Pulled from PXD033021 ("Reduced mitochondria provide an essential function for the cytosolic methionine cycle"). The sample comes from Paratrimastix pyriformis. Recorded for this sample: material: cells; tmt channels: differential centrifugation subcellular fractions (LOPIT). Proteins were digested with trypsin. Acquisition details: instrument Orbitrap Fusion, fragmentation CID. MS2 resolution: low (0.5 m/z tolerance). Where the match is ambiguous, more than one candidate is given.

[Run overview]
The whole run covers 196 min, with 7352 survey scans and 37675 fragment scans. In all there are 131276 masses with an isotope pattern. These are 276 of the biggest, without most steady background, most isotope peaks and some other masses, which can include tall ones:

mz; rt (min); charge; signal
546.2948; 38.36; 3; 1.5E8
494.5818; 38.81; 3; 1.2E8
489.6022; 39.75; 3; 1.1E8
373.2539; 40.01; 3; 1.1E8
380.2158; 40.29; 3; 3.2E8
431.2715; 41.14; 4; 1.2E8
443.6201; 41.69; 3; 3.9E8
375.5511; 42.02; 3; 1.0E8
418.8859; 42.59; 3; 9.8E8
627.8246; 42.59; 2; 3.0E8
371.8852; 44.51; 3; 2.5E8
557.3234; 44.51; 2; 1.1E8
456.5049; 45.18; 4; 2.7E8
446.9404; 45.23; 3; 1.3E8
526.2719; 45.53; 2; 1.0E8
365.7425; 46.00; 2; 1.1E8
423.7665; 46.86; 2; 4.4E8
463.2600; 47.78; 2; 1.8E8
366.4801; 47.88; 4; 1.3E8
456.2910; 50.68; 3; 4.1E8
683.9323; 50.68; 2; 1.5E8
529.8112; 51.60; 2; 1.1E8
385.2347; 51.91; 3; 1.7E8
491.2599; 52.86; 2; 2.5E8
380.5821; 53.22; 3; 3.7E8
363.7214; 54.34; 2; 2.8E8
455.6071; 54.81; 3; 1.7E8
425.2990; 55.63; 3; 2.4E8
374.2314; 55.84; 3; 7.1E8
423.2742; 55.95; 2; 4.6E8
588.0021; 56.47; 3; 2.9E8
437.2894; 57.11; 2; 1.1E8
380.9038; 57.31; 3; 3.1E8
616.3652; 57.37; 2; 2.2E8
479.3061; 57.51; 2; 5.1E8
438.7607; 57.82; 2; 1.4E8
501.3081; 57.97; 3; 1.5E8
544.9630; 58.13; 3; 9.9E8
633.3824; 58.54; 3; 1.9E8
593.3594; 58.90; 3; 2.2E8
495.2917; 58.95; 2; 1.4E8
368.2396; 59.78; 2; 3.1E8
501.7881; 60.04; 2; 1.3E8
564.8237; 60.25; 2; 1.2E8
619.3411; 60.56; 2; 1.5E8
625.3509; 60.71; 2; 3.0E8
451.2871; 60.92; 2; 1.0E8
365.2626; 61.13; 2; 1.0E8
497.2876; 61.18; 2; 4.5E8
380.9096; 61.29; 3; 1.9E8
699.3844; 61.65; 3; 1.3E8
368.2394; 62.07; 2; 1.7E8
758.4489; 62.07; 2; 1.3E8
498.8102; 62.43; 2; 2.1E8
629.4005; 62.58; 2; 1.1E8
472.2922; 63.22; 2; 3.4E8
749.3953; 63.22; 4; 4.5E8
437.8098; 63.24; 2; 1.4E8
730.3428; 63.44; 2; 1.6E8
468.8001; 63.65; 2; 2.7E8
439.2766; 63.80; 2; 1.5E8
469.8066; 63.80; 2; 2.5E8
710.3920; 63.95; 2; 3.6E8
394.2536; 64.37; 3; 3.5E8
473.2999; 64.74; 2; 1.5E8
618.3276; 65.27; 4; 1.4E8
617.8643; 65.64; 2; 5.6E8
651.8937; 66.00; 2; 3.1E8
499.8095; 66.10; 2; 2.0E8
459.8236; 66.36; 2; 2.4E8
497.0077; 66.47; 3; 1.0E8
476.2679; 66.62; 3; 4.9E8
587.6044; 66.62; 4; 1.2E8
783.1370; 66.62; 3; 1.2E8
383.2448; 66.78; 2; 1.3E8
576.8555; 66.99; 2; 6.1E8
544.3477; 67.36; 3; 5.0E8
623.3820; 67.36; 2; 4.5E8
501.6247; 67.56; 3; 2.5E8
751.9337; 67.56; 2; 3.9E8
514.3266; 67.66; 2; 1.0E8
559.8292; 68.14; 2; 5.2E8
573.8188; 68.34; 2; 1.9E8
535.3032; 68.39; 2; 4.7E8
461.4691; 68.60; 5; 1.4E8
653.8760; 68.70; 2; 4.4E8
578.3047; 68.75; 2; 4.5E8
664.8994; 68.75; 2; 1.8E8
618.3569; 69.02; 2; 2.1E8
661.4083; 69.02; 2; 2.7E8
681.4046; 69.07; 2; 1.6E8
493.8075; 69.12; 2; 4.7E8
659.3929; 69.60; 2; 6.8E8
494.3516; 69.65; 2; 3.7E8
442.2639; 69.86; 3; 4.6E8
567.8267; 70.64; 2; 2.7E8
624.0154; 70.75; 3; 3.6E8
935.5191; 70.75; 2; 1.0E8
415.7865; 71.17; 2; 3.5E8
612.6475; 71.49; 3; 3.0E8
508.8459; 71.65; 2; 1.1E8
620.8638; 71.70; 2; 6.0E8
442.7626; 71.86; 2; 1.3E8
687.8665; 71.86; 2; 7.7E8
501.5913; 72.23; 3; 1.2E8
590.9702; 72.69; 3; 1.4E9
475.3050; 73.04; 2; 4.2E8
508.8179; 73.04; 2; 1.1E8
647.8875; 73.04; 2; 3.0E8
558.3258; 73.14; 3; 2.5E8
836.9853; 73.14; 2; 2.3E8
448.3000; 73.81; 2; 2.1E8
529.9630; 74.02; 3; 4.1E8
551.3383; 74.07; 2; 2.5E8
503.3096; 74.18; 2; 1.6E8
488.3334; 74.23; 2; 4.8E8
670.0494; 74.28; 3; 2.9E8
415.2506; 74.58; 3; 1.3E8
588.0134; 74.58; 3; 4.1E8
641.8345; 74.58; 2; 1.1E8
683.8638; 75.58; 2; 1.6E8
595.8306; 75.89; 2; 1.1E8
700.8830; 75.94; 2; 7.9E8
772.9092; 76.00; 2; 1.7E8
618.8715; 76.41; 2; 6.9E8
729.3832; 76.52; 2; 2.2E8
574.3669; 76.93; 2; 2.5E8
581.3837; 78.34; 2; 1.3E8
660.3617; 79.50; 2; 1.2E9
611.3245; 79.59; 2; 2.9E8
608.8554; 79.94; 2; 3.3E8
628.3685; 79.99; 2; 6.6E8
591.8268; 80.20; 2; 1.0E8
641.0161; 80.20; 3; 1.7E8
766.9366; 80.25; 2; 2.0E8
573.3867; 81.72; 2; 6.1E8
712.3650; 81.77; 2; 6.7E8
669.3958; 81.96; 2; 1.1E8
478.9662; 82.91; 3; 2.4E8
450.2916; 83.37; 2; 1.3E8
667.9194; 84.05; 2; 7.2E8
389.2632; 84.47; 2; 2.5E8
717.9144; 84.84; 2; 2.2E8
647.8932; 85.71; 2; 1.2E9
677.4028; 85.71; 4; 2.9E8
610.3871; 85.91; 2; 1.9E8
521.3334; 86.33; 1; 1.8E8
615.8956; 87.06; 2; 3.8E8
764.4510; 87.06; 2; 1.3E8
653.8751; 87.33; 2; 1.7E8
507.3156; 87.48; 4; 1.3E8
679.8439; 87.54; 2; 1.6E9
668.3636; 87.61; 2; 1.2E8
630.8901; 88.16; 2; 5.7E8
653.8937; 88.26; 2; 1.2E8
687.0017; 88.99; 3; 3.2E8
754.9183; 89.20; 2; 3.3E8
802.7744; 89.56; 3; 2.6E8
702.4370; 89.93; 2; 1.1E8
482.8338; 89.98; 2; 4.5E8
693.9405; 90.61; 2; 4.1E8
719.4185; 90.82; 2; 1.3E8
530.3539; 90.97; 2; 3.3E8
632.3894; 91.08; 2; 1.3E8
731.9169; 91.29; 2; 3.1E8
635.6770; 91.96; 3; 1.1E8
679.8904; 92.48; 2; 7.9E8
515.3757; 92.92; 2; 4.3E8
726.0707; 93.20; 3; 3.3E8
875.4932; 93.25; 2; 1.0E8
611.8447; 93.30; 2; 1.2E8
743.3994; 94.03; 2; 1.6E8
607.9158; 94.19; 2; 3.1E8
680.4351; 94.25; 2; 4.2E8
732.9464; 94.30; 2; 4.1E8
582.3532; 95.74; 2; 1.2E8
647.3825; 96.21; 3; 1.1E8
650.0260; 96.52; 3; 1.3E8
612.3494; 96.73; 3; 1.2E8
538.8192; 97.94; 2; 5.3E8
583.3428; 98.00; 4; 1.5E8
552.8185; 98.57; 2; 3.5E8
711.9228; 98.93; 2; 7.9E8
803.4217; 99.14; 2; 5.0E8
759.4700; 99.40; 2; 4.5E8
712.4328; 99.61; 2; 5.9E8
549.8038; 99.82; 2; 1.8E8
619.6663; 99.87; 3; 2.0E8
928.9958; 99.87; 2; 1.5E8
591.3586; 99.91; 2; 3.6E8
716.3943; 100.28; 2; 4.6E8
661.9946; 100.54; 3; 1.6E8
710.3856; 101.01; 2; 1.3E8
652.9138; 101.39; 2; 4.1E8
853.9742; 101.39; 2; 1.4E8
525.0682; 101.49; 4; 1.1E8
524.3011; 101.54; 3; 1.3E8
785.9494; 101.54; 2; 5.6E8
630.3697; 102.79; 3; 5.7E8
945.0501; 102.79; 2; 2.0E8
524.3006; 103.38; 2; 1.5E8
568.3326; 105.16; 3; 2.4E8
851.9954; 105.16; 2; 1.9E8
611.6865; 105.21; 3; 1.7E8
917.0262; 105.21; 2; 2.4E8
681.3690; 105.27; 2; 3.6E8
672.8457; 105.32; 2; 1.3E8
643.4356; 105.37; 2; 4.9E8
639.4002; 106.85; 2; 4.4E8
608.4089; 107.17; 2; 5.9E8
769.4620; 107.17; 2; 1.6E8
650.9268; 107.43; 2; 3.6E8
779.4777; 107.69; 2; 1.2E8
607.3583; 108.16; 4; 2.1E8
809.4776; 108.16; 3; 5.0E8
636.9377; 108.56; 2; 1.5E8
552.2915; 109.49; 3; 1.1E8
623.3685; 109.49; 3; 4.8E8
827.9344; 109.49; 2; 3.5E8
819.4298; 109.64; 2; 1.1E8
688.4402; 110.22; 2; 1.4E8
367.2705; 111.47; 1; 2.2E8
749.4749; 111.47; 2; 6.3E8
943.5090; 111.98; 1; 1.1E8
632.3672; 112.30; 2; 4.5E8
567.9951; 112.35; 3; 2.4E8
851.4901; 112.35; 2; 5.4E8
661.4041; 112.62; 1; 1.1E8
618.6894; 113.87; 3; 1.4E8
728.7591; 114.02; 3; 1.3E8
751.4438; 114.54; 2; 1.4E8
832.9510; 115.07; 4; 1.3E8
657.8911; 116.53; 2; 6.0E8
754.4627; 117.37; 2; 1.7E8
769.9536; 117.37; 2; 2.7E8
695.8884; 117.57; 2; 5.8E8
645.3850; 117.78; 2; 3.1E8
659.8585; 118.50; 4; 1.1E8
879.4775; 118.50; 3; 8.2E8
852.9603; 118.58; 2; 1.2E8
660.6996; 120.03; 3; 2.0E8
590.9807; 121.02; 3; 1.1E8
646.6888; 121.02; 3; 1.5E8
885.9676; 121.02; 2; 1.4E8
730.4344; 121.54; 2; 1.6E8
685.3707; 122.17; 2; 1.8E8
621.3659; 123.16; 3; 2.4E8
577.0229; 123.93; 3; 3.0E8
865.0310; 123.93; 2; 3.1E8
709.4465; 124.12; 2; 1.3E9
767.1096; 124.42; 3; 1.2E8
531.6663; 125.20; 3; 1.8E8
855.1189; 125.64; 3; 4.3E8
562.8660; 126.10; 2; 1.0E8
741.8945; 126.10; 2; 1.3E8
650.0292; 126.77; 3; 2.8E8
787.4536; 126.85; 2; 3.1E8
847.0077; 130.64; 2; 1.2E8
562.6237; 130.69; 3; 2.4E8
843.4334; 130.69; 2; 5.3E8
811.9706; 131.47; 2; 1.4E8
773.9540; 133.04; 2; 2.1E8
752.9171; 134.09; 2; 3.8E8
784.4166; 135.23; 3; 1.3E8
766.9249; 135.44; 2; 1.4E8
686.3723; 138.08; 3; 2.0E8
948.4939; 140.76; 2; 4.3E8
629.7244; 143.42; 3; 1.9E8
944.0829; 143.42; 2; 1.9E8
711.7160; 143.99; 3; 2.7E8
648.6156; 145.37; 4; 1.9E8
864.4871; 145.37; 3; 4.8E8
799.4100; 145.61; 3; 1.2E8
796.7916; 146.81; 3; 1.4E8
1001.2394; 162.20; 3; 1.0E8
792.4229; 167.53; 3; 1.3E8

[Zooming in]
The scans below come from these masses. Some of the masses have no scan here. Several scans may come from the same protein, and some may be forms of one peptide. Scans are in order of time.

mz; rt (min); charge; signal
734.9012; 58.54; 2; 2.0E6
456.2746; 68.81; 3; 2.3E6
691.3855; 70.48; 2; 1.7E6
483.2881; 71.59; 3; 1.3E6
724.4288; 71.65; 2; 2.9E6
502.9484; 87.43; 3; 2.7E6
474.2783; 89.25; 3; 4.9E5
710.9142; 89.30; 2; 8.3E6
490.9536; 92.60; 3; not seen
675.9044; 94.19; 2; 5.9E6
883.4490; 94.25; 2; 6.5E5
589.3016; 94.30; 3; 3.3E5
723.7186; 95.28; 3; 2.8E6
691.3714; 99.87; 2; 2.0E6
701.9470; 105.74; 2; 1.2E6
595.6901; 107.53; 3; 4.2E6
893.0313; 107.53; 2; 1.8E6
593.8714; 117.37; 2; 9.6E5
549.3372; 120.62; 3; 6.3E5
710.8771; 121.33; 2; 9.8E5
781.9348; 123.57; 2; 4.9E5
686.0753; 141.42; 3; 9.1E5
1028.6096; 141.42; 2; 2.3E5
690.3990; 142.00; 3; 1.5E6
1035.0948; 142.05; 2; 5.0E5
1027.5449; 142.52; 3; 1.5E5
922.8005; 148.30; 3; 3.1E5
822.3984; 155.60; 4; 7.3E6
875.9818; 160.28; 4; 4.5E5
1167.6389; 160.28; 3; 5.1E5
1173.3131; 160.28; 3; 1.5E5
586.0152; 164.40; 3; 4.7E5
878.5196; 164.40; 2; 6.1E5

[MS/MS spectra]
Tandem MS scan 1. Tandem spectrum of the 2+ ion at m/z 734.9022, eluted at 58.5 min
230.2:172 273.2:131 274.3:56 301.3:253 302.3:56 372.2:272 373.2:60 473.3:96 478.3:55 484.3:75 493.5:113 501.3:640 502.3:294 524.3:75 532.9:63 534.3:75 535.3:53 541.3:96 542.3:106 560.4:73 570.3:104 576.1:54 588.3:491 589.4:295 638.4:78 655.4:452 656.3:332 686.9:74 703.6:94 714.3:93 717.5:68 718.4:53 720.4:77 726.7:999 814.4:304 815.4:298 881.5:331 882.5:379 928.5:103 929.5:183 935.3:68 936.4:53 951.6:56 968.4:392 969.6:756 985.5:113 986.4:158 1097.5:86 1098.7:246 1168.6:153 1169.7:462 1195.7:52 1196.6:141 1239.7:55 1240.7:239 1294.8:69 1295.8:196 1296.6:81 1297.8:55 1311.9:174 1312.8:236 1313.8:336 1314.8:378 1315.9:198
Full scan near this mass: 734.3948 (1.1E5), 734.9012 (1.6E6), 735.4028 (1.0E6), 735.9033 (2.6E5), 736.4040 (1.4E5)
Annotation: 484.3 [y4]; 541.3 [y5]; 655.4 [y6]; 881.5 [y8]; 968.4 [y9]; 1097.5 [y10]; 1168.6 [y11]; 301.3 [b1]; 372.2 [b2]; 501.3 [b3]; 588.3 [b4]; 814.4 [b6]; 928.5 [b7]; 985.5 [b8]; 1195.7 [b10]; 1294.8 [b11]; 524.3 [y5-NH3]; 638.4 [y6-NH3]; 951.6 [y9-NH3]; 570.3 [b4-H2O]; 273.2 [a1]; 473.3 [a3]; 560.4 [a4]; 373.2 [b2 isotope]
Shortlist:
1. (+229.16)-AAESPENGPIVR, 99%
From: High affinity cAMP-specific 3 (PAPYR_314, A0ABQ8UVD9)

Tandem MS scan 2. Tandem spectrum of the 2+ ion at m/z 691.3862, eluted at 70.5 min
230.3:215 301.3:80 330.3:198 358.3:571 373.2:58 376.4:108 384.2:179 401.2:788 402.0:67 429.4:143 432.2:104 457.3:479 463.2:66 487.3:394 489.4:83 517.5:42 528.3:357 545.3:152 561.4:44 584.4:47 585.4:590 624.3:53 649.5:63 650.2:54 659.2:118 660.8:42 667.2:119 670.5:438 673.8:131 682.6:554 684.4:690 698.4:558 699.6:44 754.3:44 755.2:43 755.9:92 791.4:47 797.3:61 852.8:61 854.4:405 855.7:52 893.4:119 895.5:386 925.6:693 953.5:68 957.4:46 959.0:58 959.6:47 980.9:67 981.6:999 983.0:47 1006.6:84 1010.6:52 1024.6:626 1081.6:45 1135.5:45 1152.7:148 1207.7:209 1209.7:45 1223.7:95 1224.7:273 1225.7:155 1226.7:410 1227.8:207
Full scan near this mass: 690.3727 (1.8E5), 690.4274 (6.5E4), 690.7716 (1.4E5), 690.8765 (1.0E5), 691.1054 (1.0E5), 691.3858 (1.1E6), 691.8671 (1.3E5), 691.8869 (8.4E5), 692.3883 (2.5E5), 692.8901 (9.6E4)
Annotation: 401.2 [y3]; 684.4 [y6]; 797.3 [y7]; 854.4 [y8]; 925.6 [y9]; 463.2 [y9++]; 1024.6 [y10]; 358.3 [b1]; 457.3 [b2]; 528.3 [b3]; 585.4 [b4]; 698.4 [b5]; 981.6 [b8]; 1207.7 [b10]; 384.2 [y3-NH3]; 1006.6 [y10-H2O]; 330.3 [a1]; 429.4 [a2]; 953.5 [a8]; 682.6 [precursor-H2O++]
Shortlist:
1. (+229.16)-QVAGLPGEPER, 99%
From: Cleavage polyadenylation specificity factor (PAPYR_6886, A0ABQ8UEC4)

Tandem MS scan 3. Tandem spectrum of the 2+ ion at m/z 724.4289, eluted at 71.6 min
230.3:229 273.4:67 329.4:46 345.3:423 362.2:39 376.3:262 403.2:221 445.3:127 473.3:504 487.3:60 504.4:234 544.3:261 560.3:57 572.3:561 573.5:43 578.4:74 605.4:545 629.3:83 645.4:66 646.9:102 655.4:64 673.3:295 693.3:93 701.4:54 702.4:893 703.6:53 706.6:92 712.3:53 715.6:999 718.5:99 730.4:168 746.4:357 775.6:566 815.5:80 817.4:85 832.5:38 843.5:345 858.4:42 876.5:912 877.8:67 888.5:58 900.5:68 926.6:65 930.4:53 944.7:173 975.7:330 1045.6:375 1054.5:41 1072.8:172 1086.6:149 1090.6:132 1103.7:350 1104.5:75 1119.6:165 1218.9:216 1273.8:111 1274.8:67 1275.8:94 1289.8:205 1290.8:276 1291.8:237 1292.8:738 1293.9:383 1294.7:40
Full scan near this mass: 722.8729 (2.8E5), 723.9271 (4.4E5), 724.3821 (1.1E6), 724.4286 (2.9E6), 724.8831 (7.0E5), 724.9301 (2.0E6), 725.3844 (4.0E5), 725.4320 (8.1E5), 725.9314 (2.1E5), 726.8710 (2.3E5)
Annotation: 376.3 [y1]; 504.4 [y2]; 605.4 [y3]; 718.5 [y4]; 775.6 [y5]; 876.5 [y6]; 975.7 [y7]; 1103.7 [y8]; 345.3 [b1]; 473.3 [b2]; 572.3 [b3]; 673.3 [b4]; 730.4 [b5]; 843.5 [b6]; 944.7 [b7]; 487.3 [y2-NH3]; 701.4 [y4-NH3]; 858.4 [y6-H2O]; 1086.6 [y8-NH3]; 655.4 [b4-H2O]; 712.3 [b5-H2O]; 926.6 [b7-H2O]; 1054.5 [b8-H2O]; 445.3 [a2]; 544.3 [a3]; 645.4 [a4]; 815.5 [a6]; 715.6 [precursor-H2O++]; 573.5 [b3 isotope]; 1104.5 [y8 isotope]
Shortlist:
1. (+229.16)-DQVTGLTQK(+229.16), 99%
From: N-acetyl-D-glucosamine kinase (PAPYR_4135, A0ABQ8UMP5)

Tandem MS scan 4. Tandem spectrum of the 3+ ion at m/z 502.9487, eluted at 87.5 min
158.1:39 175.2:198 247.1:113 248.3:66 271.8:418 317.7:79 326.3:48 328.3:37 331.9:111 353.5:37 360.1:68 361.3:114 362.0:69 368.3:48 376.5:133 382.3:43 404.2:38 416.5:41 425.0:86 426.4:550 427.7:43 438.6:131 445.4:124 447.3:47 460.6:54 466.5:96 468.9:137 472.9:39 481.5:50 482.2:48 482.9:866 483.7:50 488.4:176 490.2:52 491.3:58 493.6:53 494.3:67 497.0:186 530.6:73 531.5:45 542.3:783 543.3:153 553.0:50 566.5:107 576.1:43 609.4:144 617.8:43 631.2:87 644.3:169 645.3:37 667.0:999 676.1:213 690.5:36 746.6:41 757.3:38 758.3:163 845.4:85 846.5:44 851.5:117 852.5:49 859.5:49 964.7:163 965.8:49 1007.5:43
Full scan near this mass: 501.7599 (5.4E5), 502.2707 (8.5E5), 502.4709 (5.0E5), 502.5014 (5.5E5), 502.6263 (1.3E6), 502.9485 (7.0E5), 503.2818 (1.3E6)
Annotation: 175.2 [y1]; 631.2 [y5]; 845.4 [y7]; 331.9 [b3++]; 382.3 [b4++]; 438.6 [b5++]; 1007.5 [b6]; 609.4 [b8++]; 667.0 [b9++]; 158.1 [y1-NH3]; 644.3 [b3-H2O]; 497.0 [precursor-H2O+++]; 846.5 [y7 isotope]
Shortlist:
1. (+229.16)-RFETIMPLDR, 85%
From: N-acetyl-D-glucosamine kinase (PAPYR_4135, A0ABQ8UMP5)

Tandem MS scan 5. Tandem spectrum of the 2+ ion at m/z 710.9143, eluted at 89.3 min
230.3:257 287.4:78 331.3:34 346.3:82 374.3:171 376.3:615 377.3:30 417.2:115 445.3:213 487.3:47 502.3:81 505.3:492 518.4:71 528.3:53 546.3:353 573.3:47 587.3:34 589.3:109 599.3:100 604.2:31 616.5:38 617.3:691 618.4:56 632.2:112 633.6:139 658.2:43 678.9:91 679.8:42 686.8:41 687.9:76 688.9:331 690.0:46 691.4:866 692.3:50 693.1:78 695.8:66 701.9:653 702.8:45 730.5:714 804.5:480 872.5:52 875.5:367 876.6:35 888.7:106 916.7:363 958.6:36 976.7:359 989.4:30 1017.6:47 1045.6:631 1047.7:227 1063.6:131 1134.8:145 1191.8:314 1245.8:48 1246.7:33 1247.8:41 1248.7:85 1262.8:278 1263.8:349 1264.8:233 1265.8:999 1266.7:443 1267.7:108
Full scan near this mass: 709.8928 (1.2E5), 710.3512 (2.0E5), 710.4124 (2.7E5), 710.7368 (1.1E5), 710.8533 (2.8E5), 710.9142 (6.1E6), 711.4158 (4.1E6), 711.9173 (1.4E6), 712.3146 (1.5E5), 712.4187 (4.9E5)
Annotation: 376.3 [y1]; 505.3 [y2]; 691.4 [y3]; 804.5 [y4]; 875.5 [y5]; 976.7 [y6]; 1047.7 [y7]; 1134.8 [y8]; 287.4 [b1]; 374.3 [b2]; 445.3 [b3]; 546.3 [b4]; 617.3 [b5]; 730.5 [b6]; 916.7 [b7]; 1045.6 [b8]; 487.3 [y2-H2O]; 958.6 [y6-H2O]; 528.3 [b4-H2O]; 599.3 [b5-H2O]; 346.3 [a2]; 417.2 [a3]; 518.4 [a4]; 589.3 [a5]; 1017.6 [a8]; 701.9 [precursor-H2O++]; 377.3 [y1 isotope]; 618.4 [b5 isotope]; 692.3 [y3 isotope]; 876.6 [y5 isotope]
Shortlist:
1. (+229.16)-GSATALWEK(+229.16), 99%
From: N-acetyl-D-glucosamine kinase (PAPYR_4135, A0ABQ8UMP5)

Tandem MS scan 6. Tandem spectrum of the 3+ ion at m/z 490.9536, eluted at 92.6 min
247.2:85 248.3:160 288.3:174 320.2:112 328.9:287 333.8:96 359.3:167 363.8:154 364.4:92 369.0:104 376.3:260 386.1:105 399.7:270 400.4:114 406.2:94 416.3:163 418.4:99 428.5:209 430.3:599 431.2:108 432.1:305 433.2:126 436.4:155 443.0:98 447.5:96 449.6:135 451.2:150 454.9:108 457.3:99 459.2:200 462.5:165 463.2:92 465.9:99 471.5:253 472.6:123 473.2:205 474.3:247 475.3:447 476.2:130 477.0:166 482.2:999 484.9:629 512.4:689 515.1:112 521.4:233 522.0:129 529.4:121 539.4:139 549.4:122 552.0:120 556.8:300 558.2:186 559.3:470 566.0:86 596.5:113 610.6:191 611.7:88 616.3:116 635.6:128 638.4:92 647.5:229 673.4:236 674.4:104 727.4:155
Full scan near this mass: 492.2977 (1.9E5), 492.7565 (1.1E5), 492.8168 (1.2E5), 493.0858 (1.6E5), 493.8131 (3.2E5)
Annotation: 288.3 [y2]; 359.3 [y3]; 430.3 [y4]; 529.4 [y5]; 616.3 [y6]; 673.4 [y7]; 559.3 [b3]; 727.4 [b5]; 521.4 [b9++]; 556.8 [b10++]; 484.9 [precursor-H2O+++]; 431.2 [y4 isotope]; 674.4 [y7 isotope]
Shortlist:
1. (+229.16)-TDLPAAGSVAALR, 95%
From: Uncharacterized protein (PAPYR_6531, A0ABQ8UEZ3)

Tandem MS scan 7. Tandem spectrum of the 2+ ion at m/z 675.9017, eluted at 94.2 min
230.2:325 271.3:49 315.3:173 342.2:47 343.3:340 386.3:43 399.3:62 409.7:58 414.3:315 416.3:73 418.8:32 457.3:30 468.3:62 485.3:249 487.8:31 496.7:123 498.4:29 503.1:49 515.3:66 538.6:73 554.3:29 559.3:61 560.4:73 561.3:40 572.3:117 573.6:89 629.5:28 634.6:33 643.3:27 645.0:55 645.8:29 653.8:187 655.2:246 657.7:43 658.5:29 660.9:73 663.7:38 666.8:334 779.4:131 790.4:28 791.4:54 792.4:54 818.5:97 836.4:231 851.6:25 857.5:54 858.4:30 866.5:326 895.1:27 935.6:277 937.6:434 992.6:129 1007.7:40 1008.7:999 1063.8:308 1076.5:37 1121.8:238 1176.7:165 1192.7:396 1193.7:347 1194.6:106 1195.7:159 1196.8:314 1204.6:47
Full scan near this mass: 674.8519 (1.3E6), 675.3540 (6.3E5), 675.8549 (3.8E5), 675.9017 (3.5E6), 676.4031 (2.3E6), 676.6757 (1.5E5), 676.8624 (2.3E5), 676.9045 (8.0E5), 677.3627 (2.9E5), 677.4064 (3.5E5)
Annotation: 416.3 [y4]; 515.3 [y5]; 779.4 [y7]; 866.5 [y8]; 937.6 [y9]; 1008.7 [y10]; 343.3 [b1]; 414.3 [b2]; 485.3 [b3]; 572.3 [b4]; 836.4 [b6]; 935.6 [b7]; 992.6 [b8]; 1063.8 [b9]; 1176.7 [b10]; 342.2 [y3-NH3]; 399.3 [y4-NH3]; 498.4 [y5-NH3]; 554.3 [b4-H2O]; 818.5 [b6-H2O]; 315.3 [a1]; 386.3 [a2]; 666.8 [precursor-H2O++]
Shortlist:
1. (+229.16)-LAASTYVGALR, 99%
From: Cation-chloride cotransporter (PAPYR_11835, A0ABQ8U6Q1)

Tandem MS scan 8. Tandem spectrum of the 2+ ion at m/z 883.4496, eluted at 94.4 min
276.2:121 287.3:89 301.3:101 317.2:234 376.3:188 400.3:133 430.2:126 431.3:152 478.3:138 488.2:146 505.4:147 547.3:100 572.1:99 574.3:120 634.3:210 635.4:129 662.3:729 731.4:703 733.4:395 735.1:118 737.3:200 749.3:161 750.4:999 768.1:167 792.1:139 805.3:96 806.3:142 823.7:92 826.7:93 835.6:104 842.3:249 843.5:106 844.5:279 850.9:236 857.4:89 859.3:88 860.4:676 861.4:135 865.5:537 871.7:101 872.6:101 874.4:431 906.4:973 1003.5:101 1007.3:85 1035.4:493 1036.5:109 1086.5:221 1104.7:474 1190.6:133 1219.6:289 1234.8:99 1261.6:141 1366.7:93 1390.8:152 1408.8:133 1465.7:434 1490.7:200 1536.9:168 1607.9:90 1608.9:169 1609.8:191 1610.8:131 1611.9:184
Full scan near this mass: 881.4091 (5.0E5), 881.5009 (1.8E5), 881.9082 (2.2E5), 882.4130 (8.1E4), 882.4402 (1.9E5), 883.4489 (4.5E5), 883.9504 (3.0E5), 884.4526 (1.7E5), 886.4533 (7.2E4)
Annotation: 376.3 [y1]; 505.4 [y2]; 634.3 [y3]; 731.4 [y4]; 860.4 [y5]; 1104.7 [y7]; 1219.6 [y8]; 1366.7 [y9]; 287.3 [b1]; 400.3 [b2]; 547.3 [b3]; 662.3 [b4]; 906.4 [b6]; 1035.4 [b7]; 1261.6 [b9]; 1390.8 [b10]; 842.3 [y5-H2O]; 1086.5 [y7-H2O]; 488.2 [y6++ or y2-NH3]; 874.4 [precursor-H2O++]; 843.5 [y5-H2O isotope]; 861.4 [y5 isotope]; 1036.5 [b7 isotope]
Shortlist:
1. (+229.16)-GLFDEDEPEEK(+229.16), 99%
From: Uncharacterized protein (PAPYR_6531, A0ABQ8UEZ3)

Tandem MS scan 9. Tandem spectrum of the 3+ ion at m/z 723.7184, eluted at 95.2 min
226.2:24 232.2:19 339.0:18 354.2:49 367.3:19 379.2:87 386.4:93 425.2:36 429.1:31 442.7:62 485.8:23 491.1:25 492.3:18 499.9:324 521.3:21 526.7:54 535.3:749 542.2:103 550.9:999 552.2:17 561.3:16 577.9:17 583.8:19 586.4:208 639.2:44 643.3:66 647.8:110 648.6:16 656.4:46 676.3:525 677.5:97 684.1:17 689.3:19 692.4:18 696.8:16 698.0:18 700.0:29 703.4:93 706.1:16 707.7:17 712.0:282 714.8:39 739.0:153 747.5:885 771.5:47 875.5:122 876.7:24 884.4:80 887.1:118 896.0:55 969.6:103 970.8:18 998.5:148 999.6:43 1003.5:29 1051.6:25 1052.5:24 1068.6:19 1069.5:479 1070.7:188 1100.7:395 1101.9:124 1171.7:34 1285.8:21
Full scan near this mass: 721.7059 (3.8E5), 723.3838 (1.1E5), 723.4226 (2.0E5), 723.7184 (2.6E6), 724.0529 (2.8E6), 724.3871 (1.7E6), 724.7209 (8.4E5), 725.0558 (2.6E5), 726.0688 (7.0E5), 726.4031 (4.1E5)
Annotation: 379.2 [y3]; 676.3 [y6]; 875.5 [y8]; 1003.5 [y9]; 1100.7 [y10]; 550.9 [y10++]; 1171.7 [y11]; 586.4 [y11++]; 1285.8 [y12]; 700.0 [y13++]; 771.5 [b4]; 386.4 [b4++]; 884.4 [b5]; 442.7 [b5++]; 998.5 [b6]; 499.9 [b6++]; 1069.5 [b7]; 535.3 [b7++]; 647.8 [b9++]; 712.0 [b10++]; 896.0 [b14++]; 969.6 [b15++]; 1051.6 [b7-H2O]; 887.1 [b14-H2O++]; 542.2 [y10-NH3++ or y10-H2O++]; 747.5 [y7 or b11++]; 876.7 [y8 isotope]; 999.6 [b6 isotope]; 1070.7 [b7 isotope]
Shortlist:
1. (+229.16)-HFEQLNAPQQAPSIFGR, 99%
From: Cation-chloride cotransporter (PAPYR_11835, A0ABQ8U6Q1)

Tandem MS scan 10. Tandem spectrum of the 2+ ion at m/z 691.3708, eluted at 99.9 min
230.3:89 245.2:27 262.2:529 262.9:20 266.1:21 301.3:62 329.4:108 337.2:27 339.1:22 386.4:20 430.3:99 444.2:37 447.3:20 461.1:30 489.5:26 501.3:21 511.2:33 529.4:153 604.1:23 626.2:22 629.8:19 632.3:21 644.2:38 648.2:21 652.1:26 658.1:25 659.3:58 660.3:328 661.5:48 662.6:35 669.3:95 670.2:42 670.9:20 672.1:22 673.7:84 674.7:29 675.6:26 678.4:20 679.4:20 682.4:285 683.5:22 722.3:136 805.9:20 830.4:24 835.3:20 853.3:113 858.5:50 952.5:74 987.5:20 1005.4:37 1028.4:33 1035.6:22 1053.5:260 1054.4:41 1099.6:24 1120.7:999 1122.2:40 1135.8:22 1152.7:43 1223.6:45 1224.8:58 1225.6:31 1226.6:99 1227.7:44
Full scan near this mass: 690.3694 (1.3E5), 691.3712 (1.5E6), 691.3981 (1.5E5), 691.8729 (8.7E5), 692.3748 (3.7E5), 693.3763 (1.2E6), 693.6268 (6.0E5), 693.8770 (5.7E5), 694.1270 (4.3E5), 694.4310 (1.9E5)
Annotation: 262.2 [y2]; 722.3 [y6]; 853.3 [y7]; 952.5 [y8]; 1053.5 [y9]; 329.4 [b1]; 430.3 [b2]; 529.4 [b3]; 660.3 [b4]; 858.5 [b6]; 1120.7 [b8]; 245.2 [y2-NH3]; 835.3 [y7-H2O]; 987.5 [b7-H2O]; 301.3 [a1]; 501.3 [a3]; 682.4 [precursor-H2O++]; 1054.4 [y9 isotope]
Shortlist:
1. (+229.16)-VTVMPTFDSR, 99%
From: Uncharacterized protein (PAPYR_6531, A0ABQ8UEZ3)

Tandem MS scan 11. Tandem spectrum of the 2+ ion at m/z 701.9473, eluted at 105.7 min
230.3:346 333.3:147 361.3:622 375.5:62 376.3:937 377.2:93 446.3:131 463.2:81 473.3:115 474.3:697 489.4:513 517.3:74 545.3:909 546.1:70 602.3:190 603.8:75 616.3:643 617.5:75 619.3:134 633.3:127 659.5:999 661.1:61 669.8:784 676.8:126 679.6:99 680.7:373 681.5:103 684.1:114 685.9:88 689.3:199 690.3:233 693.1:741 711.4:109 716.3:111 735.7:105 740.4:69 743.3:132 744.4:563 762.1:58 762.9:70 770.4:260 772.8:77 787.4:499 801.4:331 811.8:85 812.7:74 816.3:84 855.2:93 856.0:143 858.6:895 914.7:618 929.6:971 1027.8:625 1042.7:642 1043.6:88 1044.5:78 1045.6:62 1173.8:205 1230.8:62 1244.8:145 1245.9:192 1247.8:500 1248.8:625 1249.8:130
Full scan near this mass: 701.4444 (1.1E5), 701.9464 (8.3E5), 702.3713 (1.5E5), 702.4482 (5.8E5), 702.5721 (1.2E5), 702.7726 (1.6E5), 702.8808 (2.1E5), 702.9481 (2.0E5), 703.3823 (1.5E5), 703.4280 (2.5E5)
Annotation: 376.3 [y1]; 489.4 [y2]; 602.3 [y3]; 659.5 [y4]; 787.4 [y5]; 858.6 [y6]; 929.6 [y7]; 1042.7 [y8]; 361.3 [b1]; 474.3 [b2]; 545.3 [b3]; 616.3 [b4]; 744.4 [b5]; 801.4 [b6]; 914.7 [b7]; 770.4 [y5-NH3]; 333.3 [a1]; 446.3 [a2]; 517.3 [a3]; 693.1 [precursor-H2O++]; 377.2 [y1 isotope]; 546.1 [b3 isotope]; 1043.6 [y8 isotope]
Shortlist:
1. (+229.16)-MLAAQGLIK(+229.16), 90%
From: 40S ribosomal protein S25 (PAPYR_1812, A0ABQ8UUD8)

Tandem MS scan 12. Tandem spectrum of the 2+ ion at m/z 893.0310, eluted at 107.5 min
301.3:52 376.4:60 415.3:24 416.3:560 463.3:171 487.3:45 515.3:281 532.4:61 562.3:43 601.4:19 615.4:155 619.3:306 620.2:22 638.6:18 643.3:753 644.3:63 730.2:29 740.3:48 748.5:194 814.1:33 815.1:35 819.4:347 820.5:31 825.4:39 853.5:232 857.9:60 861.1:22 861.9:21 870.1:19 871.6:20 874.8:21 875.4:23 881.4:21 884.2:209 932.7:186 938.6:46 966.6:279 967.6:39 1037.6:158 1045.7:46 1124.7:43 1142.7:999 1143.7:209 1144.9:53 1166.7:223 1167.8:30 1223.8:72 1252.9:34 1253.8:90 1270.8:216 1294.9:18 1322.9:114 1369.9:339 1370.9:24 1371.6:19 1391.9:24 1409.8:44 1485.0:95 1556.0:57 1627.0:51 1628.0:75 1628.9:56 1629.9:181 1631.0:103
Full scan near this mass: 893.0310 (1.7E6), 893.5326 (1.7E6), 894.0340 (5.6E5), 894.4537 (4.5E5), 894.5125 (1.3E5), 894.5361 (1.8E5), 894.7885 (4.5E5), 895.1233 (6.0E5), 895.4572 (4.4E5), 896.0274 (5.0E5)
Annotation: 376.4 [y1]; 463.3 [y2]; 562.3 [y3]; 619.3 [y4]; 748.5 [y5]; 819.4 [y6]; 932.7 [y7]; 1045.7 [y8]; 1142.7 [y9]; 1270.8 [y10]; 1369.9 [y11]; 1485.0 [y12]; 301.3 [b1]; 416.3 [b2]; 515.3 [b3]; 643.3 [b4]; 740.3 [b5]; 853.5 [b6]; 966.6 [b7]; 1037.6 [b8]; 1166.7 [b9]; 1223.8 [b10]; 1322.9 [b11]; 1409.8 [b12]; 601.4 [y4-H2O]; 1124.7 [y9-H2O]; 1252.9 [y10-H2O]; 1253.8 [y10-NH3]; 1391.9 [b12-H2O]; 487.3 [a3]; 615.4 [a4]; 938.6 [a7]; 884.2 [precursor-H2O++]; 620.2 [y4 isotope]; 644.3 [b4 isotope]; 820.5 [y6 isotope]; 967.6 [b7 isotope]; 1143.7 [y9 isotope]; 1167.8 [b9 isotope]; 1370.9 [y11 isotope]
Shortlist:
1. (+229.16)-ADVQPLLAEGVSK(+229.16), 99%
From: N-acetyl-D-glucosamine kinase (PAPYR_4135, A0ABQ8UMP5)

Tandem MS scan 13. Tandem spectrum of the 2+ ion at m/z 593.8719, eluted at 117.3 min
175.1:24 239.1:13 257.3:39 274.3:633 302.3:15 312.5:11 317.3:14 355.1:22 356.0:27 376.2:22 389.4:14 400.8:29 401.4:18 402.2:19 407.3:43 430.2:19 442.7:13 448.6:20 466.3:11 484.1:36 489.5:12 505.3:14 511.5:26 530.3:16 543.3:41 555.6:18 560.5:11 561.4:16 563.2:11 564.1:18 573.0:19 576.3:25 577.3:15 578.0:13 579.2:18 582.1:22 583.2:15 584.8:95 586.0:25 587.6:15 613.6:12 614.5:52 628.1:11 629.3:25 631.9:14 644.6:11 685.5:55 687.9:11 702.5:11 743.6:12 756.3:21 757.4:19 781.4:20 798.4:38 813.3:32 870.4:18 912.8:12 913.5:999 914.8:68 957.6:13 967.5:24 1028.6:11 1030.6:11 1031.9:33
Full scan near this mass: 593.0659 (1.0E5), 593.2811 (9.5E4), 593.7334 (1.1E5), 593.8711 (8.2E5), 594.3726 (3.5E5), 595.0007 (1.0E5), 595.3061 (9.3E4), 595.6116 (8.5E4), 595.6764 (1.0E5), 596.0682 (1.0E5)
Annotation: 175.1 [y1]; 274.3 [y2]; 543.3 [b3]; 614.5 [b4]; 685.5 [b5]; 798.4 [b6]; 913.5 [b7]; 584.8 [precursor-H2O++]
Shortlist:
1. (+229.16)-SLLAALDVR, 99%
From: N-acetyl-D-glucosamine kinase (PAPYR_4135, A0ABQ8UMP5)

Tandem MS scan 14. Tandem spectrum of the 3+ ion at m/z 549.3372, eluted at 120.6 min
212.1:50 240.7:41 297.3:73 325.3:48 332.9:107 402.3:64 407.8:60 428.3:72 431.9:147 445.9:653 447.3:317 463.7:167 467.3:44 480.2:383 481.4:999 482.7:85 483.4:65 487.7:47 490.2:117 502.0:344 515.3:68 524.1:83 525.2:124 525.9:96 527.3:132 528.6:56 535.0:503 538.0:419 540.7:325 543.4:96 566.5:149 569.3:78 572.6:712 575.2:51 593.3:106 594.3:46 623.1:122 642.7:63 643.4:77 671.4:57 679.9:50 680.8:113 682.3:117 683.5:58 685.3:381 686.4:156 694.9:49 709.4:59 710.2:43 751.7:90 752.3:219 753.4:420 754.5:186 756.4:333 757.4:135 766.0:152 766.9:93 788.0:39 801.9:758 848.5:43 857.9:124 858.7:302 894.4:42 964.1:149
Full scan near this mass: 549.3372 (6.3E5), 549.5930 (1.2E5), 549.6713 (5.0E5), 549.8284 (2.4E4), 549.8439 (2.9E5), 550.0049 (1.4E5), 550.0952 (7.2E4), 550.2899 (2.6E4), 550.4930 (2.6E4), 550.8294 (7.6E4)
Annotation: 515.3 [y4]; 685.3 [y6]; 756.4 [y7]; 447.3 [y8++]; 482.7 [y9++]; 569.3 [b3]; 682.3 [b4]; 753.4 [b5]; 445.9 [b6++]; 481.4 [b7++]; 538.0 [b8++]; 566.5 [b9++]; 623.1 [b10++]; 543.4 [precursor-H2O+++]; 683.5 [b4 isotope]; 686.4 [y6 isotope]; 754.5 [b5 isotope]; 757.4 [y7 isotope]
Shortlist:
1. (+229.16)-EPILAHALGLLNR, 99%
From: Cleavage polyadenylation specificity factor (PAPYR_6886, A0ABQ8UEC4)

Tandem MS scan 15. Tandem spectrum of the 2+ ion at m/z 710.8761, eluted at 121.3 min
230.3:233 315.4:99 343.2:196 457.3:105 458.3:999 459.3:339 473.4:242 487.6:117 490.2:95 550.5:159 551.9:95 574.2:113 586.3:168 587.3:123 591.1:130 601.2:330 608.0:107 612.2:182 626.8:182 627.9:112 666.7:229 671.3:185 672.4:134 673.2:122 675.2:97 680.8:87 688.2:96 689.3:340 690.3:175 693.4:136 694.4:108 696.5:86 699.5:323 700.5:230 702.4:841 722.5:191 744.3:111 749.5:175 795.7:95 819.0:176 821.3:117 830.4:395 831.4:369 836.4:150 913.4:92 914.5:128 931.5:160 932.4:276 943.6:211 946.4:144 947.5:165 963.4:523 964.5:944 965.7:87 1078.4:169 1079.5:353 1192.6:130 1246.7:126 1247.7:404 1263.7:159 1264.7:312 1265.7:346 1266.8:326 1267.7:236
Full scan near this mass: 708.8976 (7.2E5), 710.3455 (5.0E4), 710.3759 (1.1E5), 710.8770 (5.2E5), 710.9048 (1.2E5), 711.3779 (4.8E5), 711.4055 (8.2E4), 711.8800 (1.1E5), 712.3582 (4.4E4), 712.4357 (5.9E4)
Annotation: 490.2 [y3]; 963.4 [y7]; 1078.4 [y8]; 343.2 [b1]; 458.3 [b2]; 586.3 [b3]; 699.5 [b4]; 830.4 [b5]; 931.5 [b6]; 1246.7 [b8]; 574.2 [y4-NH3]; 914.5 [b6-NH3]; 315.4 [a1]; 459.3 [b2 isotope]
Shortlist:
1. (+229.16)-IDQLMTWER, 99%
From: Uncharacterized protein (PAPYR_6531, A0ABQ8UEZ3)

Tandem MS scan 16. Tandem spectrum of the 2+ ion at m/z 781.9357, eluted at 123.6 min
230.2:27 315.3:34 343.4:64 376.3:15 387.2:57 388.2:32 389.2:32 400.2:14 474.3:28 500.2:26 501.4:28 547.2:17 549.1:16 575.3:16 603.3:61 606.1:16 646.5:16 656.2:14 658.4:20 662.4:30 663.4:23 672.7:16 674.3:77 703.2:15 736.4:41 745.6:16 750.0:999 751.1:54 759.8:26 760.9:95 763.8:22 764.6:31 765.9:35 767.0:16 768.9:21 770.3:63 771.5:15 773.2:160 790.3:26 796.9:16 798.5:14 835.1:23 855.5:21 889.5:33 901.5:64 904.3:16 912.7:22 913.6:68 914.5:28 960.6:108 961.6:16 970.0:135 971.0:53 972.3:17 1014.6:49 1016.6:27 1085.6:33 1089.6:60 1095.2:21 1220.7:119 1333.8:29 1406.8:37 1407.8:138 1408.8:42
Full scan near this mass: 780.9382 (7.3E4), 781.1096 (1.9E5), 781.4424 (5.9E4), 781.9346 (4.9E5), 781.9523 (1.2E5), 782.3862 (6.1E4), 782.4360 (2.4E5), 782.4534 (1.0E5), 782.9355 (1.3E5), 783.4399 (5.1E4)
Annotation: 662.4 [y5]; 790.3 [y6]; 889.5 [y7]; 960.6 [y8]; 1089.6 [y9]; 1220.7 [y10]; 343.4 [b1]; 474.3 [b2]; 603.3 [b3]; 674.3 [b4]; 901.5 [b6]; 1014.6 [b7]; 315.3 [a1]; 773.2 [precursor-H2O++]; 961.6 [y8 isotope]
Shortlist:
1. (+229.16)-LMEAVQLC(+57.02)LTR, 99%
From: Cleavage polyadenylation specificity factor (PAPYR_6886, A0ABQ8UEC4)

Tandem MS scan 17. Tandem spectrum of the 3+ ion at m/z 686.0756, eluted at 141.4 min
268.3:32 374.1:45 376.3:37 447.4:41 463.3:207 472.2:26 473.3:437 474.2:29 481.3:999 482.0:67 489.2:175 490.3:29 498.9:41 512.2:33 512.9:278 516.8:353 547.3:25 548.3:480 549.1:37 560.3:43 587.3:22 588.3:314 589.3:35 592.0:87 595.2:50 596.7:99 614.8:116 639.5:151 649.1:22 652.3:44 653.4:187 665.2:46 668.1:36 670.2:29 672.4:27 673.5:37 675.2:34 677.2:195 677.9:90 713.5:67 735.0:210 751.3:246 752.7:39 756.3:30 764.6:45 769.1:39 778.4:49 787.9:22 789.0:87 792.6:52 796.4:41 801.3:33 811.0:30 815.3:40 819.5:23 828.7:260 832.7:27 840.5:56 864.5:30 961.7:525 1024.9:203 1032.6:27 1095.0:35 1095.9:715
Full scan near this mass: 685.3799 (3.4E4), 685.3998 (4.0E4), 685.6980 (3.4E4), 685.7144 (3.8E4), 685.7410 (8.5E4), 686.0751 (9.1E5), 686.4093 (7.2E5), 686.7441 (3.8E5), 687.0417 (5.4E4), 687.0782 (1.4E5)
Annotation: 473.3 [y2]; 588.3 [y3]; 751.3 [y4]; 864.5 [y5]; 961.7 [y6]; 481.3 [y6++]; 1032.6 [y7]; 516.8 [y7++]; 614.8 [y9++]; 672.4 [y10++]; 713.5 [b5]; 828.7 [b6]; 463.3 [b7++]; 1024.9 [b8]; 512.9 [b8++]; 1095.9 [b9]; 548.3 [b9++]; 596.7 [b10++]; 653.4 [b11++]; 735.0 [b12++]; 792.6 [b13++]; 474.2 [y2 isotope]; 589.3 [y3 isotope]
Shortlist:
1. (+229.16)-GVTLLDPVAPLYDPK(+229.16), 99%
From: N-acetyl-D-glucosamine kinase (PAPYR_4135, A0ABQ8UMP5)

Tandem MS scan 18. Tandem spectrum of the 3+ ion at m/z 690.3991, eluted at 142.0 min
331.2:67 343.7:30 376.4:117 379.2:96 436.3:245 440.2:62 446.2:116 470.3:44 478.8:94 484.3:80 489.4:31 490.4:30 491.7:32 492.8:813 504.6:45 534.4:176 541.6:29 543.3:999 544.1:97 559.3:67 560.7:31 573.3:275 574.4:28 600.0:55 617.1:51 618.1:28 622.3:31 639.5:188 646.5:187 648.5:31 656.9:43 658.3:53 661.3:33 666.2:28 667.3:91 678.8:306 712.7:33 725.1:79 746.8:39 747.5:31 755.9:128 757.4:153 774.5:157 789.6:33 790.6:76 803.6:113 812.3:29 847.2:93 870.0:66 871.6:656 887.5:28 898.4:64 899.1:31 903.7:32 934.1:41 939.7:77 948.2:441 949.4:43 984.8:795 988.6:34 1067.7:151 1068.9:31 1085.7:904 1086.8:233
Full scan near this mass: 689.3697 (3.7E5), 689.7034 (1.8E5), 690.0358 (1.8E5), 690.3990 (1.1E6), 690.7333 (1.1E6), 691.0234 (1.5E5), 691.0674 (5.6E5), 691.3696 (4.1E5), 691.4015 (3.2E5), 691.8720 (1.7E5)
Annotation: 446.2 [y4]; 559.3 [y5]; 646.5 [y6]; 774.5 [y7]; 887.5 [y8]; 988.6 [y9]; 1085.7 [y10]; 543.3 [y10++]; 600.0 [y11++]; 573.3 [b3]; 871.6 [b6]; 984.8 [b7]; 492.8 [b7++]; 712.7 [b11++]; 755.9 [b12++]; 948.2 [b16++]; 1067.7 [y10-H2O]; 534.4 [y10-H2O++]; 847.2 [y16-H2O++]; 639.5 [b10-H2O++]; 803.6 [b13-H2O++]; 757.4 [b5 or y7-NH3]; 574.4 [b3 isotope]; 1068.9 [y10-H2O isotope]; 1086.8 [y10 isotope]
Shortlist:
1. (+229.16)-ETLIANIPTLQSLDGVR, 99%
From: Uncharacterized protein (PAPYR_6531, A0ABQ8UEZ3)

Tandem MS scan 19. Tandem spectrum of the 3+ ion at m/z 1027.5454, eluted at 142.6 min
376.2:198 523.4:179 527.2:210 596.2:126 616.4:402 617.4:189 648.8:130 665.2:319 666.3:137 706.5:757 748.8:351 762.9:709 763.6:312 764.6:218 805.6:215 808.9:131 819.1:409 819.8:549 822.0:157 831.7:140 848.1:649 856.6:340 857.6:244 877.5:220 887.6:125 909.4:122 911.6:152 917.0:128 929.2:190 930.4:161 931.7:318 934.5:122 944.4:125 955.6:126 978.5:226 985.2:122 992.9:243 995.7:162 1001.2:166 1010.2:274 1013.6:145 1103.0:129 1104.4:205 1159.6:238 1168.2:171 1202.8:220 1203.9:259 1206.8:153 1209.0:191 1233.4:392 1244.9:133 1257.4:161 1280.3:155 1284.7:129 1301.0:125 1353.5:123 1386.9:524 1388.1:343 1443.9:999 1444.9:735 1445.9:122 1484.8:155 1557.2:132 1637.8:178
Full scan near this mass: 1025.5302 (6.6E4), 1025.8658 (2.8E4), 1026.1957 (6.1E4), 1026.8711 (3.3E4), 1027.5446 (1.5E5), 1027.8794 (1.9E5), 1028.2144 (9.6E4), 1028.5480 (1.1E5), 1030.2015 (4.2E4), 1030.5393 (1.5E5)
Annotation: 376.2 [y1]; 523.4 [y2]; 665.2 [y4]; 877.5 [y6]; 1202.8 [y9]; 1386.9 [y11]; 1443.9 [y12]; 1233.4 [y21++]; 616.4 [b4]; 648.8 [b10++]; 706.5 [b11++]; 762.9 [b12++]; 1637.8 [b13]; 819.8 [b13++]; 848.1 [b14++]; 1209.0 [b21++]; 1353.5 [b24++]; 617.4 [b4 isotope]; 666.3 [y4 isotope]; 1388.1 [y11 isotope]; 1444.9 [y12 isotope]
Shortlist:
1. (+229.16)-SSPDPTDTHEDLIGPSPEVLVAAFK(+229.16), 99%
From: High affinity cAMP-specific 3 (PAPYR_314, A0ABQ8UVD9)

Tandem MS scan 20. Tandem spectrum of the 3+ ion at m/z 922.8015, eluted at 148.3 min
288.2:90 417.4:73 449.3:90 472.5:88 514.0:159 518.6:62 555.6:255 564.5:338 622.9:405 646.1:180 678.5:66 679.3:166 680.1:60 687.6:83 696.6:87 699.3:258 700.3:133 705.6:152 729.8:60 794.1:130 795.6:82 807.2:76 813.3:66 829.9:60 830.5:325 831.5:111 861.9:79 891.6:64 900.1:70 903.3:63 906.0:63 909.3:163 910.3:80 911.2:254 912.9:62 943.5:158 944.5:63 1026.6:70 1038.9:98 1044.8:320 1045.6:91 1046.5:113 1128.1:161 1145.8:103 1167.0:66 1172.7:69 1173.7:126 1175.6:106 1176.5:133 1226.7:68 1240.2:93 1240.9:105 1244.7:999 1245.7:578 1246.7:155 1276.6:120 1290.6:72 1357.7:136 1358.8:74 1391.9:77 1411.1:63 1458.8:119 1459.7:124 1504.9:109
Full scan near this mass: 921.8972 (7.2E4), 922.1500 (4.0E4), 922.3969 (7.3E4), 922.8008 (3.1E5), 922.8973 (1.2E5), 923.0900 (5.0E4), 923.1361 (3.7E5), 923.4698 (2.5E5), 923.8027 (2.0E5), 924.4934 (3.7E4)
Annotation: 288.2 [y2]; 417.4 [y3]; 794.1 [y6]; 909.3 [y7]; 1046.5 [y8]; 1244.7 [y10]; 622.9 [y10++]; 1357.7 [y11]; 1458.8 [y12]; 729.8 [y12++]; 861.9 [y14++]; 1240.9 [y21++]; 699.3 [b5]; 830.5 [b6]; 943.5 [b7]; 472.5 [b7++]; 1145.8 [b9]; 705.6 [b11++]; 1044.8 [b17++]; 1240.2 [b20++]; 1026.6 [b8-H2O]; 1290.6 [b10-H2O]; 1391.9 [b11-H2O]; 696.6 [b11-H2O++]; 1504.9 [b12-H2O]; 679.3 [y5 or y11++]; 700.3 [b5 isotope]; 831.5 [b6 isotope]; 910.3 [y7 isotope]; 944.5 [b7 isotope]; 1245.7 [y10 isotope]; 1358.8 [y11 isotope]; 1459.7 [y12 isotope]
Shortlist:
1. (+229.16)-GIVAEMLTTYTLPTHDDFDEIR, 99%
From: Uncharacterized protein (PAPYR_6325, A0ABQ8UJE4)

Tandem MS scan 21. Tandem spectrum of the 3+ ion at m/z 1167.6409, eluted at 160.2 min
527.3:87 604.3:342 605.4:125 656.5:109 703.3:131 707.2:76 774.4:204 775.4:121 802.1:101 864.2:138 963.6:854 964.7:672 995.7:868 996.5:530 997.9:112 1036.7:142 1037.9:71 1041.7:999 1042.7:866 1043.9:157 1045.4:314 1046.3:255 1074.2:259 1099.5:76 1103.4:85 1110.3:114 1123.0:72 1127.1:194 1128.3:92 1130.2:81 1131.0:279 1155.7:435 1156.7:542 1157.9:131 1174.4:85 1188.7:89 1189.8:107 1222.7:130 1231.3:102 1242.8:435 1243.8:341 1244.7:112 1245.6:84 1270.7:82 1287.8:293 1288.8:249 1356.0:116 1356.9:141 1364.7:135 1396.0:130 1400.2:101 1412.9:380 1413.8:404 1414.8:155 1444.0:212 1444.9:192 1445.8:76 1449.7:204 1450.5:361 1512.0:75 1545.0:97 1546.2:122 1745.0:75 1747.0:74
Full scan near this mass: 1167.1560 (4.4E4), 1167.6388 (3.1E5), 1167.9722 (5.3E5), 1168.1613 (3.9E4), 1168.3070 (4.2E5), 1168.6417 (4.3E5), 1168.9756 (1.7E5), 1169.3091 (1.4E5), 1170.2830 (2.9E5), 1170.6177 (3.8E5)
Annotation: 604.3 [y5]; 774.4 [y7]; 1041.7 [y10]; 1155.7 [y11]; 1242.8 [y12]; 1412.9 [y14]; 707.2 [y14++]; 1512.0 [y15]; 656.5 [b4]; 963.6 [b7]; 1188.7 [b9]; 1287.8 [b10]; 1444.0 [b12]; 1745.0 [b15]; 995.7 [b17++]; 1045.4 [b18++]; 1130.2 [b20++]; 1364.7 [b25++]; 1400.2 [b26++]; 1449.7 [b27++]; 605.4 [y5 isotope]; 775.4 [y7 isotope]; 964.7 [b7 isotope]; 1243.8 [y12 isotope]; 1288.8 [b10 isotope]; 1413.8 [y14 isotope]; 1444.9 [b12 isotope]
Shortlist:
1. (+229.16)-ALIESGYPQVGVTSLNMVGLSNPGLAVSQTLR, 99%
From: N-acetyl-D-glucosamine kinase (PAPYR_4135, A0ABQ8UMP5)

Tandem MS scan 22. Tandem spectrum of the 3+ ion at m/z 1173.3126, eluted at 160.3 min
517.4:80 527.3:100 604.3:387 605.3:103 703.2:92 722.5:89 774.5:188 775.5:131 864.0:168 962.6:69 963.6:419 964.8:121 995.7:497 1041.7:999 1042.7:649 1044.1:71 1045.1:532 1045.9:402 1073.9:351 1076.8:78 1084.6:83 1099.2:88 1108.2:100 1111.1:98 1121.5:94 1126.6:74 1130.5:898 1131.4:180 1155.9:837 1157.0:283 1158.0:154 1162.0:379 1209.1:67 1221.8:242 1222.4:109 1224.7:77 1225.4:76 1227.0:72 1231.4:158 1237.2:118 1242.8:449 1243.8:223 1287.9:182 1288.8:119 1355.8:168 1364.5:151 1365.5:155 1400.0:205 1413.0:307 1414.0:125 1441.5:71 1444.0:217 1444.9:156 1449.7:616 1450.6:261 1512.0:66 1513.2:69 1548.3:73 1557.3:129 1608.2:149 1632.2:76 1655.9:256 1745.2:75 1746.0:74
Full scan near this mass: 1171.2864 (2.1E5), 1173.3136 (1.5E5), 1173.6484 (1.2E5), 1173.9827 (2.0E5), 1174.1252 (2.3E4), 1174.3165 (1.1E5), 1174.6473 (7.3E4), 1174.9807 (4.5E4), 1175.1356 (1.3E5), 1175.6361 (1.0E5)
Annotation: 517.4 [y4]; 604.3 [y5]; 774.5 [y7]; 1041.7 [y10]; 1155.9 [y11]; 1242.8 [y12]; 1355.8 [y13]; 1413.0 [y14]; 1512.0 [y15]; 527.3 [b3]; 963.6 [b7]; 1287.9 [b10]; 1444.0 [b12]; 722.5 [b12++]; 1632.2 [b14]; 1745.2 [b15]; 1044.1 [b18-H2O++]; 605.3 [y5 isotope]; 1042.7 [y10 isotope]; 1157.0 [y11 isotope]; 1243.8 [y12 isotope]; 1288.8 [b10 isotope]; 1414.0 [y14 isotope]; 1444.9 [b12 isotope]; 1513.2 [y15 isotope]
Shortlist:
1. (+229.16)-ALIESGYPQVGVTSLNM(+15.99)VGLSNPGLAVSQTLR picked at isotope +1, 85%
From: N-acetyl-D-glucosamine kinase (PAPYR_4135, A0ABQ8UMP5)

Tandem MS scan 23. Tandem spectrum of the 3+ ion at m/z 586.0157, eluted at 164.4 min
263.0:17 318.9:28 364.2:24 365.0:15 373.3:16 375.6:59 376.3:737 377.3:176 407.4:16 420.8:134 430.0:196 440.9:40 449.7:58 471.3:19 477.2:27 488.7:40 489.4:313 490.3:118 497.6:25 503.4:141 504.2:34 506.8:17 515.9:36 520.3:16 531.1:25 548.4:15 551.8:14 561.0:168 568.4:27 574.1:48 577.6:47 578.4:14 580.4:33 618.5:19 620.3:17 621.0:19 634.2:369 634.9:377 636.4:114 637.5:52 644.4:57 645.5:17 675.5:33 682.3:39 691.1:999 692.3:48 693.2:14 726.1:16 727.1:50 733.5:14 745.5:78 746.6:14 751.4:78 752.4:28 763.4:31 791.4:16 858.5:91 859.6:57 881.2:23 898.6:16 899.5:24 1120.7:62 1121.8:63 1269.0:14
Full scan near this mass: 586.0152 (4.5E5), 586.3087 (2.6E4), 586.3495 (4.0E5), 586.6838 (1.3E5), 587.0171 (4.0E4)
Annotation: 376.3 [y1]; 489.4 [y2]; 636.4 [y3]; 318.9 [y3++]; 751.4 [y4]; 449.7 [y5++]; 644.4 [b4]; 745.5 [b5]; 858.5 [b6]; 430.0 [b6++]; 1120.7 [b8]; 561.0 [b8++]; 634.2 [b9++]; 691.1 [b10++]; 440.9 [y5-H2O++]; 364.2 [b5-H2O++]; 420.8 [b6-H2O++]; 503.4 [a3 or b7++]; 377.3 [y1 isotope]; 490.3 [y2 isotope]; 637.5 [y3 isotope]; 645.5 [b4 isotope]; 746.6 [b5 isotope]; 752.4 [y4 isotope]; 859.6 [b6 isotope]
Shortlist:
1. (+229.16)-ETALTIFDFLK(+229.16), 99%
From: Uncharacterized protein (PAPYR_6531, A0ABQ8UEZ3)

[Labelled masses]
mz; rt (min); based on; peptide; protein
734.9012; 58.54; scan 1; (+229.16)-AAESPENGPIVR; High affinity cAMP-specific 3 (A0ABQ8UVD9)
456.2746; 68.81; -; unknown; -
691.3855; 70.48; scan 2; (+229.16)-QVAGLPGEPER; Cleavage polyadenylation specificity factor (A0ABQ8UEC4)
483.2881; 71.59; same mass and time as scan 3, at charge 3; (+229.16)-DQVTGLTQK(+229.16); N-acetyl-D-glucosamine kinase (A0ABQ8UMP5)
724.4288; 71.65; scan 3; (+229.16)-DQVTGLTQK(+229.16); N-acetyl-D-glucosamine kinase (A0ABQ8UMP5)
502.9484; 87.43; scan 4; (+229.16)-RFETIMPLDR; N-acetyl-D-glucosamine kinase (A0ABQ8UMP5)
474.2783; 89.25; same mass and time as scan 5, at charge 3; (+229.16)-GSATALWEK(+229.16); N-acetyl-D-glucosamine kinase (A0ABQ8UMP5)
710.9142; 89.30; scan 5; (+229.16)-GSATALWEK(+229.16); N-acetyl-D-glucosamine kinase (A0ABQ8UMP5)
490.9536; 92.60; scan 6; (+229.16)-TDLPAAGSVAALR; Uncharacterized protein (A0ABQ8UEZ3)
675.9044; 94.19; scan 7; (+229.16)-LAASTYVGALR; Cation-chloride cotransporter (A0ABQ8U6Q1)
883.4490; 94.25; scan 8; (+229.16)-GLFDEDEPEEK(+229.16); Uncharacterized protein (A0ABQ8UEZ3)
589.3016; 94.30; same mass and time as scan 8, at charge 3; (+229.16)-GLFDEDEPEEK(+229.16); Uncharacterized protein (A0ABQ8UEZ3)
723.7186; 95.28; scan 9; (+229.16)-HFEQLNAPQQAPSIFGR; Cation-chloride cotransporter (A0ABQ8U6Q1)
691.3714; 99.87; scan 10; (+229.16)-VTVMPTFDSR; Uncharacterized protein (A0ABQ8UEZ3)
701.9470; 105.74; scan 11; (+229.16)-MLAAQGLIK(+229.16); 40S ribosomal protein S25 (A0ABQ8UUD8)
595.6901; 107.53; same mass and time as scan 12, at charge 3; (+229.16)-ADVQPLLAEGVSK(+229.16); N-acetyl-D-glucosamine kinase (A0ABQ8UMP5)
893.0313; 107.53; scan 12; (+229.16)-ADVQPLLAEGVSK(+229.16); N-acetyl-D-glucosamine kinase (A0ABQ8UMP5)
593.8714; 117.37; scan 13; (+229.16)-SLLAALDVR; N-acetyl-D-glucosamine kinase (A0ABQ8UMP5)
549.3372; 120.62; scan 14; (+229.16)-EPILAHALGLLNR; Cleavage polyadenylation specificity factor (A0ABQ8UEC4)
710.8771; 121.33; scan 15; (+229.16)-IDQLMTWER; Uncharacterized protein (A0ABQ8UEZ3)
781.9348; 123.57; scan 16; (+229.16)-LMEAVQLC(+57.02)LTR; Cleavage polyadenylation specificity factor (A0ABQ8UEC4)
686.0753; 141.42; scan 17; (+229.16)-GVTLLDPVAPLYDPK(+229.16); N-acetyl-D-glucosamine kinase (A0ABQ8UMP5)
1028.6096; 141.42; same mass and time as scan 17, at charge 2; (+229.16)-GVTLLDPVAPLYDPK(+229.16); N-acetyl-D-glucosamine kinase (A0ABQ8UMP5)
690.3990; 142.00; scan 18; (+229.16)-ETLIANIPTLQSLDGVR; Uncharacterized protein (A0ABQ8UEZ3)
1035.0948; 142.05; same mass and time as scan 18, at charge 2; (+229.16)-ETLIANIPTLQSLDGVR; Uncharacterized protein (A0ABQ8UEZ3)
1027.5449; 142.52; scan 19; (+229.16)-SSPDPTDTHEDLIGPSPEVLVAAFK(+229.16); High affinity cAMP-specific 3 (A0ABQ8UVD9)
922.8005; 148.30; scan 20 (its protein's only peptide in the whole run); (+229.16)-GIVAEMLTTYTLPTHDDFDEIR; Uncharacterized protein (A0ABQ8UJE4) (rests on one peptide)
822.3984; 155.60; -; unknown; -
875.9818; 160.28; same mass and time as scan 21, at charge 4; (+229.16)-ALIESGYPQVGVTSLNMVGLSNPGLAVSQTLR; N-acetyl-D-glucosamine kinase (A0ABQ8UMP5)
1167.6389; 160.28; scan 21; (+229.16)-ALIESGYPQVGVTSLNMVGLSNPGLAVSQTLR; N-acetyl-D-glucosamine kinase (A0ABQ8UMP5)
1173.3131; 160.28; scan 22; (+229.16)-ALIESGYPQVGVTSLNM(+15.99)VGLSNPGLAVSQTLR picked at isotope +1; N-acetyl-D-glucosamine kinase (A0ABQ8UMP5)
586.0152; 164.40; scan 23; (+229.16)-ETALTIFDFLK(+229.16); Uncharacterized protein (A0ABQ8UEZ3)
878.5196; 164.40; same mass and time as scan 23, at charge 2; (+229.16)-ETALTIFDFLK(+229.16); Uncharacterized protein (A0ABQ8UEZ3)

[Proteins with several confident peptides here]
- Scans 1 and 19: 2 peptides of High affinity cAMP-specific 3 (PAPYR_314, A0ABQ8UVD9). These scans cover residues 155-179 and 882-893 of its 1005 residues.
- Scans 2, 14 and 16: 3 peptides of Cleavage polyadenylation specificity factor (PAPYR_6886, A0ABQ8UEC4). These scans cover residues 109-119, 417-429 and 681-691 of its 840 residues.
- Scans 3, 4, 5, 12, 13, 17, 21 and 22: 7 peptides of N-acetyl-D-glucosamine kinase (PAPYR_4135, A0ABQ8UMP5). These scans cover residues 207-219, 874-888, 900-908, 1082-1090, 1269-1300, 1326-1334 and 1462-1471 of its 1728 residues.
- Scans 6, 8, 10, 15, 18 and 23: 6 peptides of Uncharacterized protein (PAPYR_6531, A0ABQ8UEZ3). These scans cover residues 75-91, 157-167, 810-820, 863-872, 912-920 and 951-963 of its 968 residues.
- Scans 7 and 9: 2 peptides of Cation-chloride cotransporter (PAPYR_11835, A0ABQ8U6Q1). These scans cover residues 878-888 and 902-918 of its 1168 residues.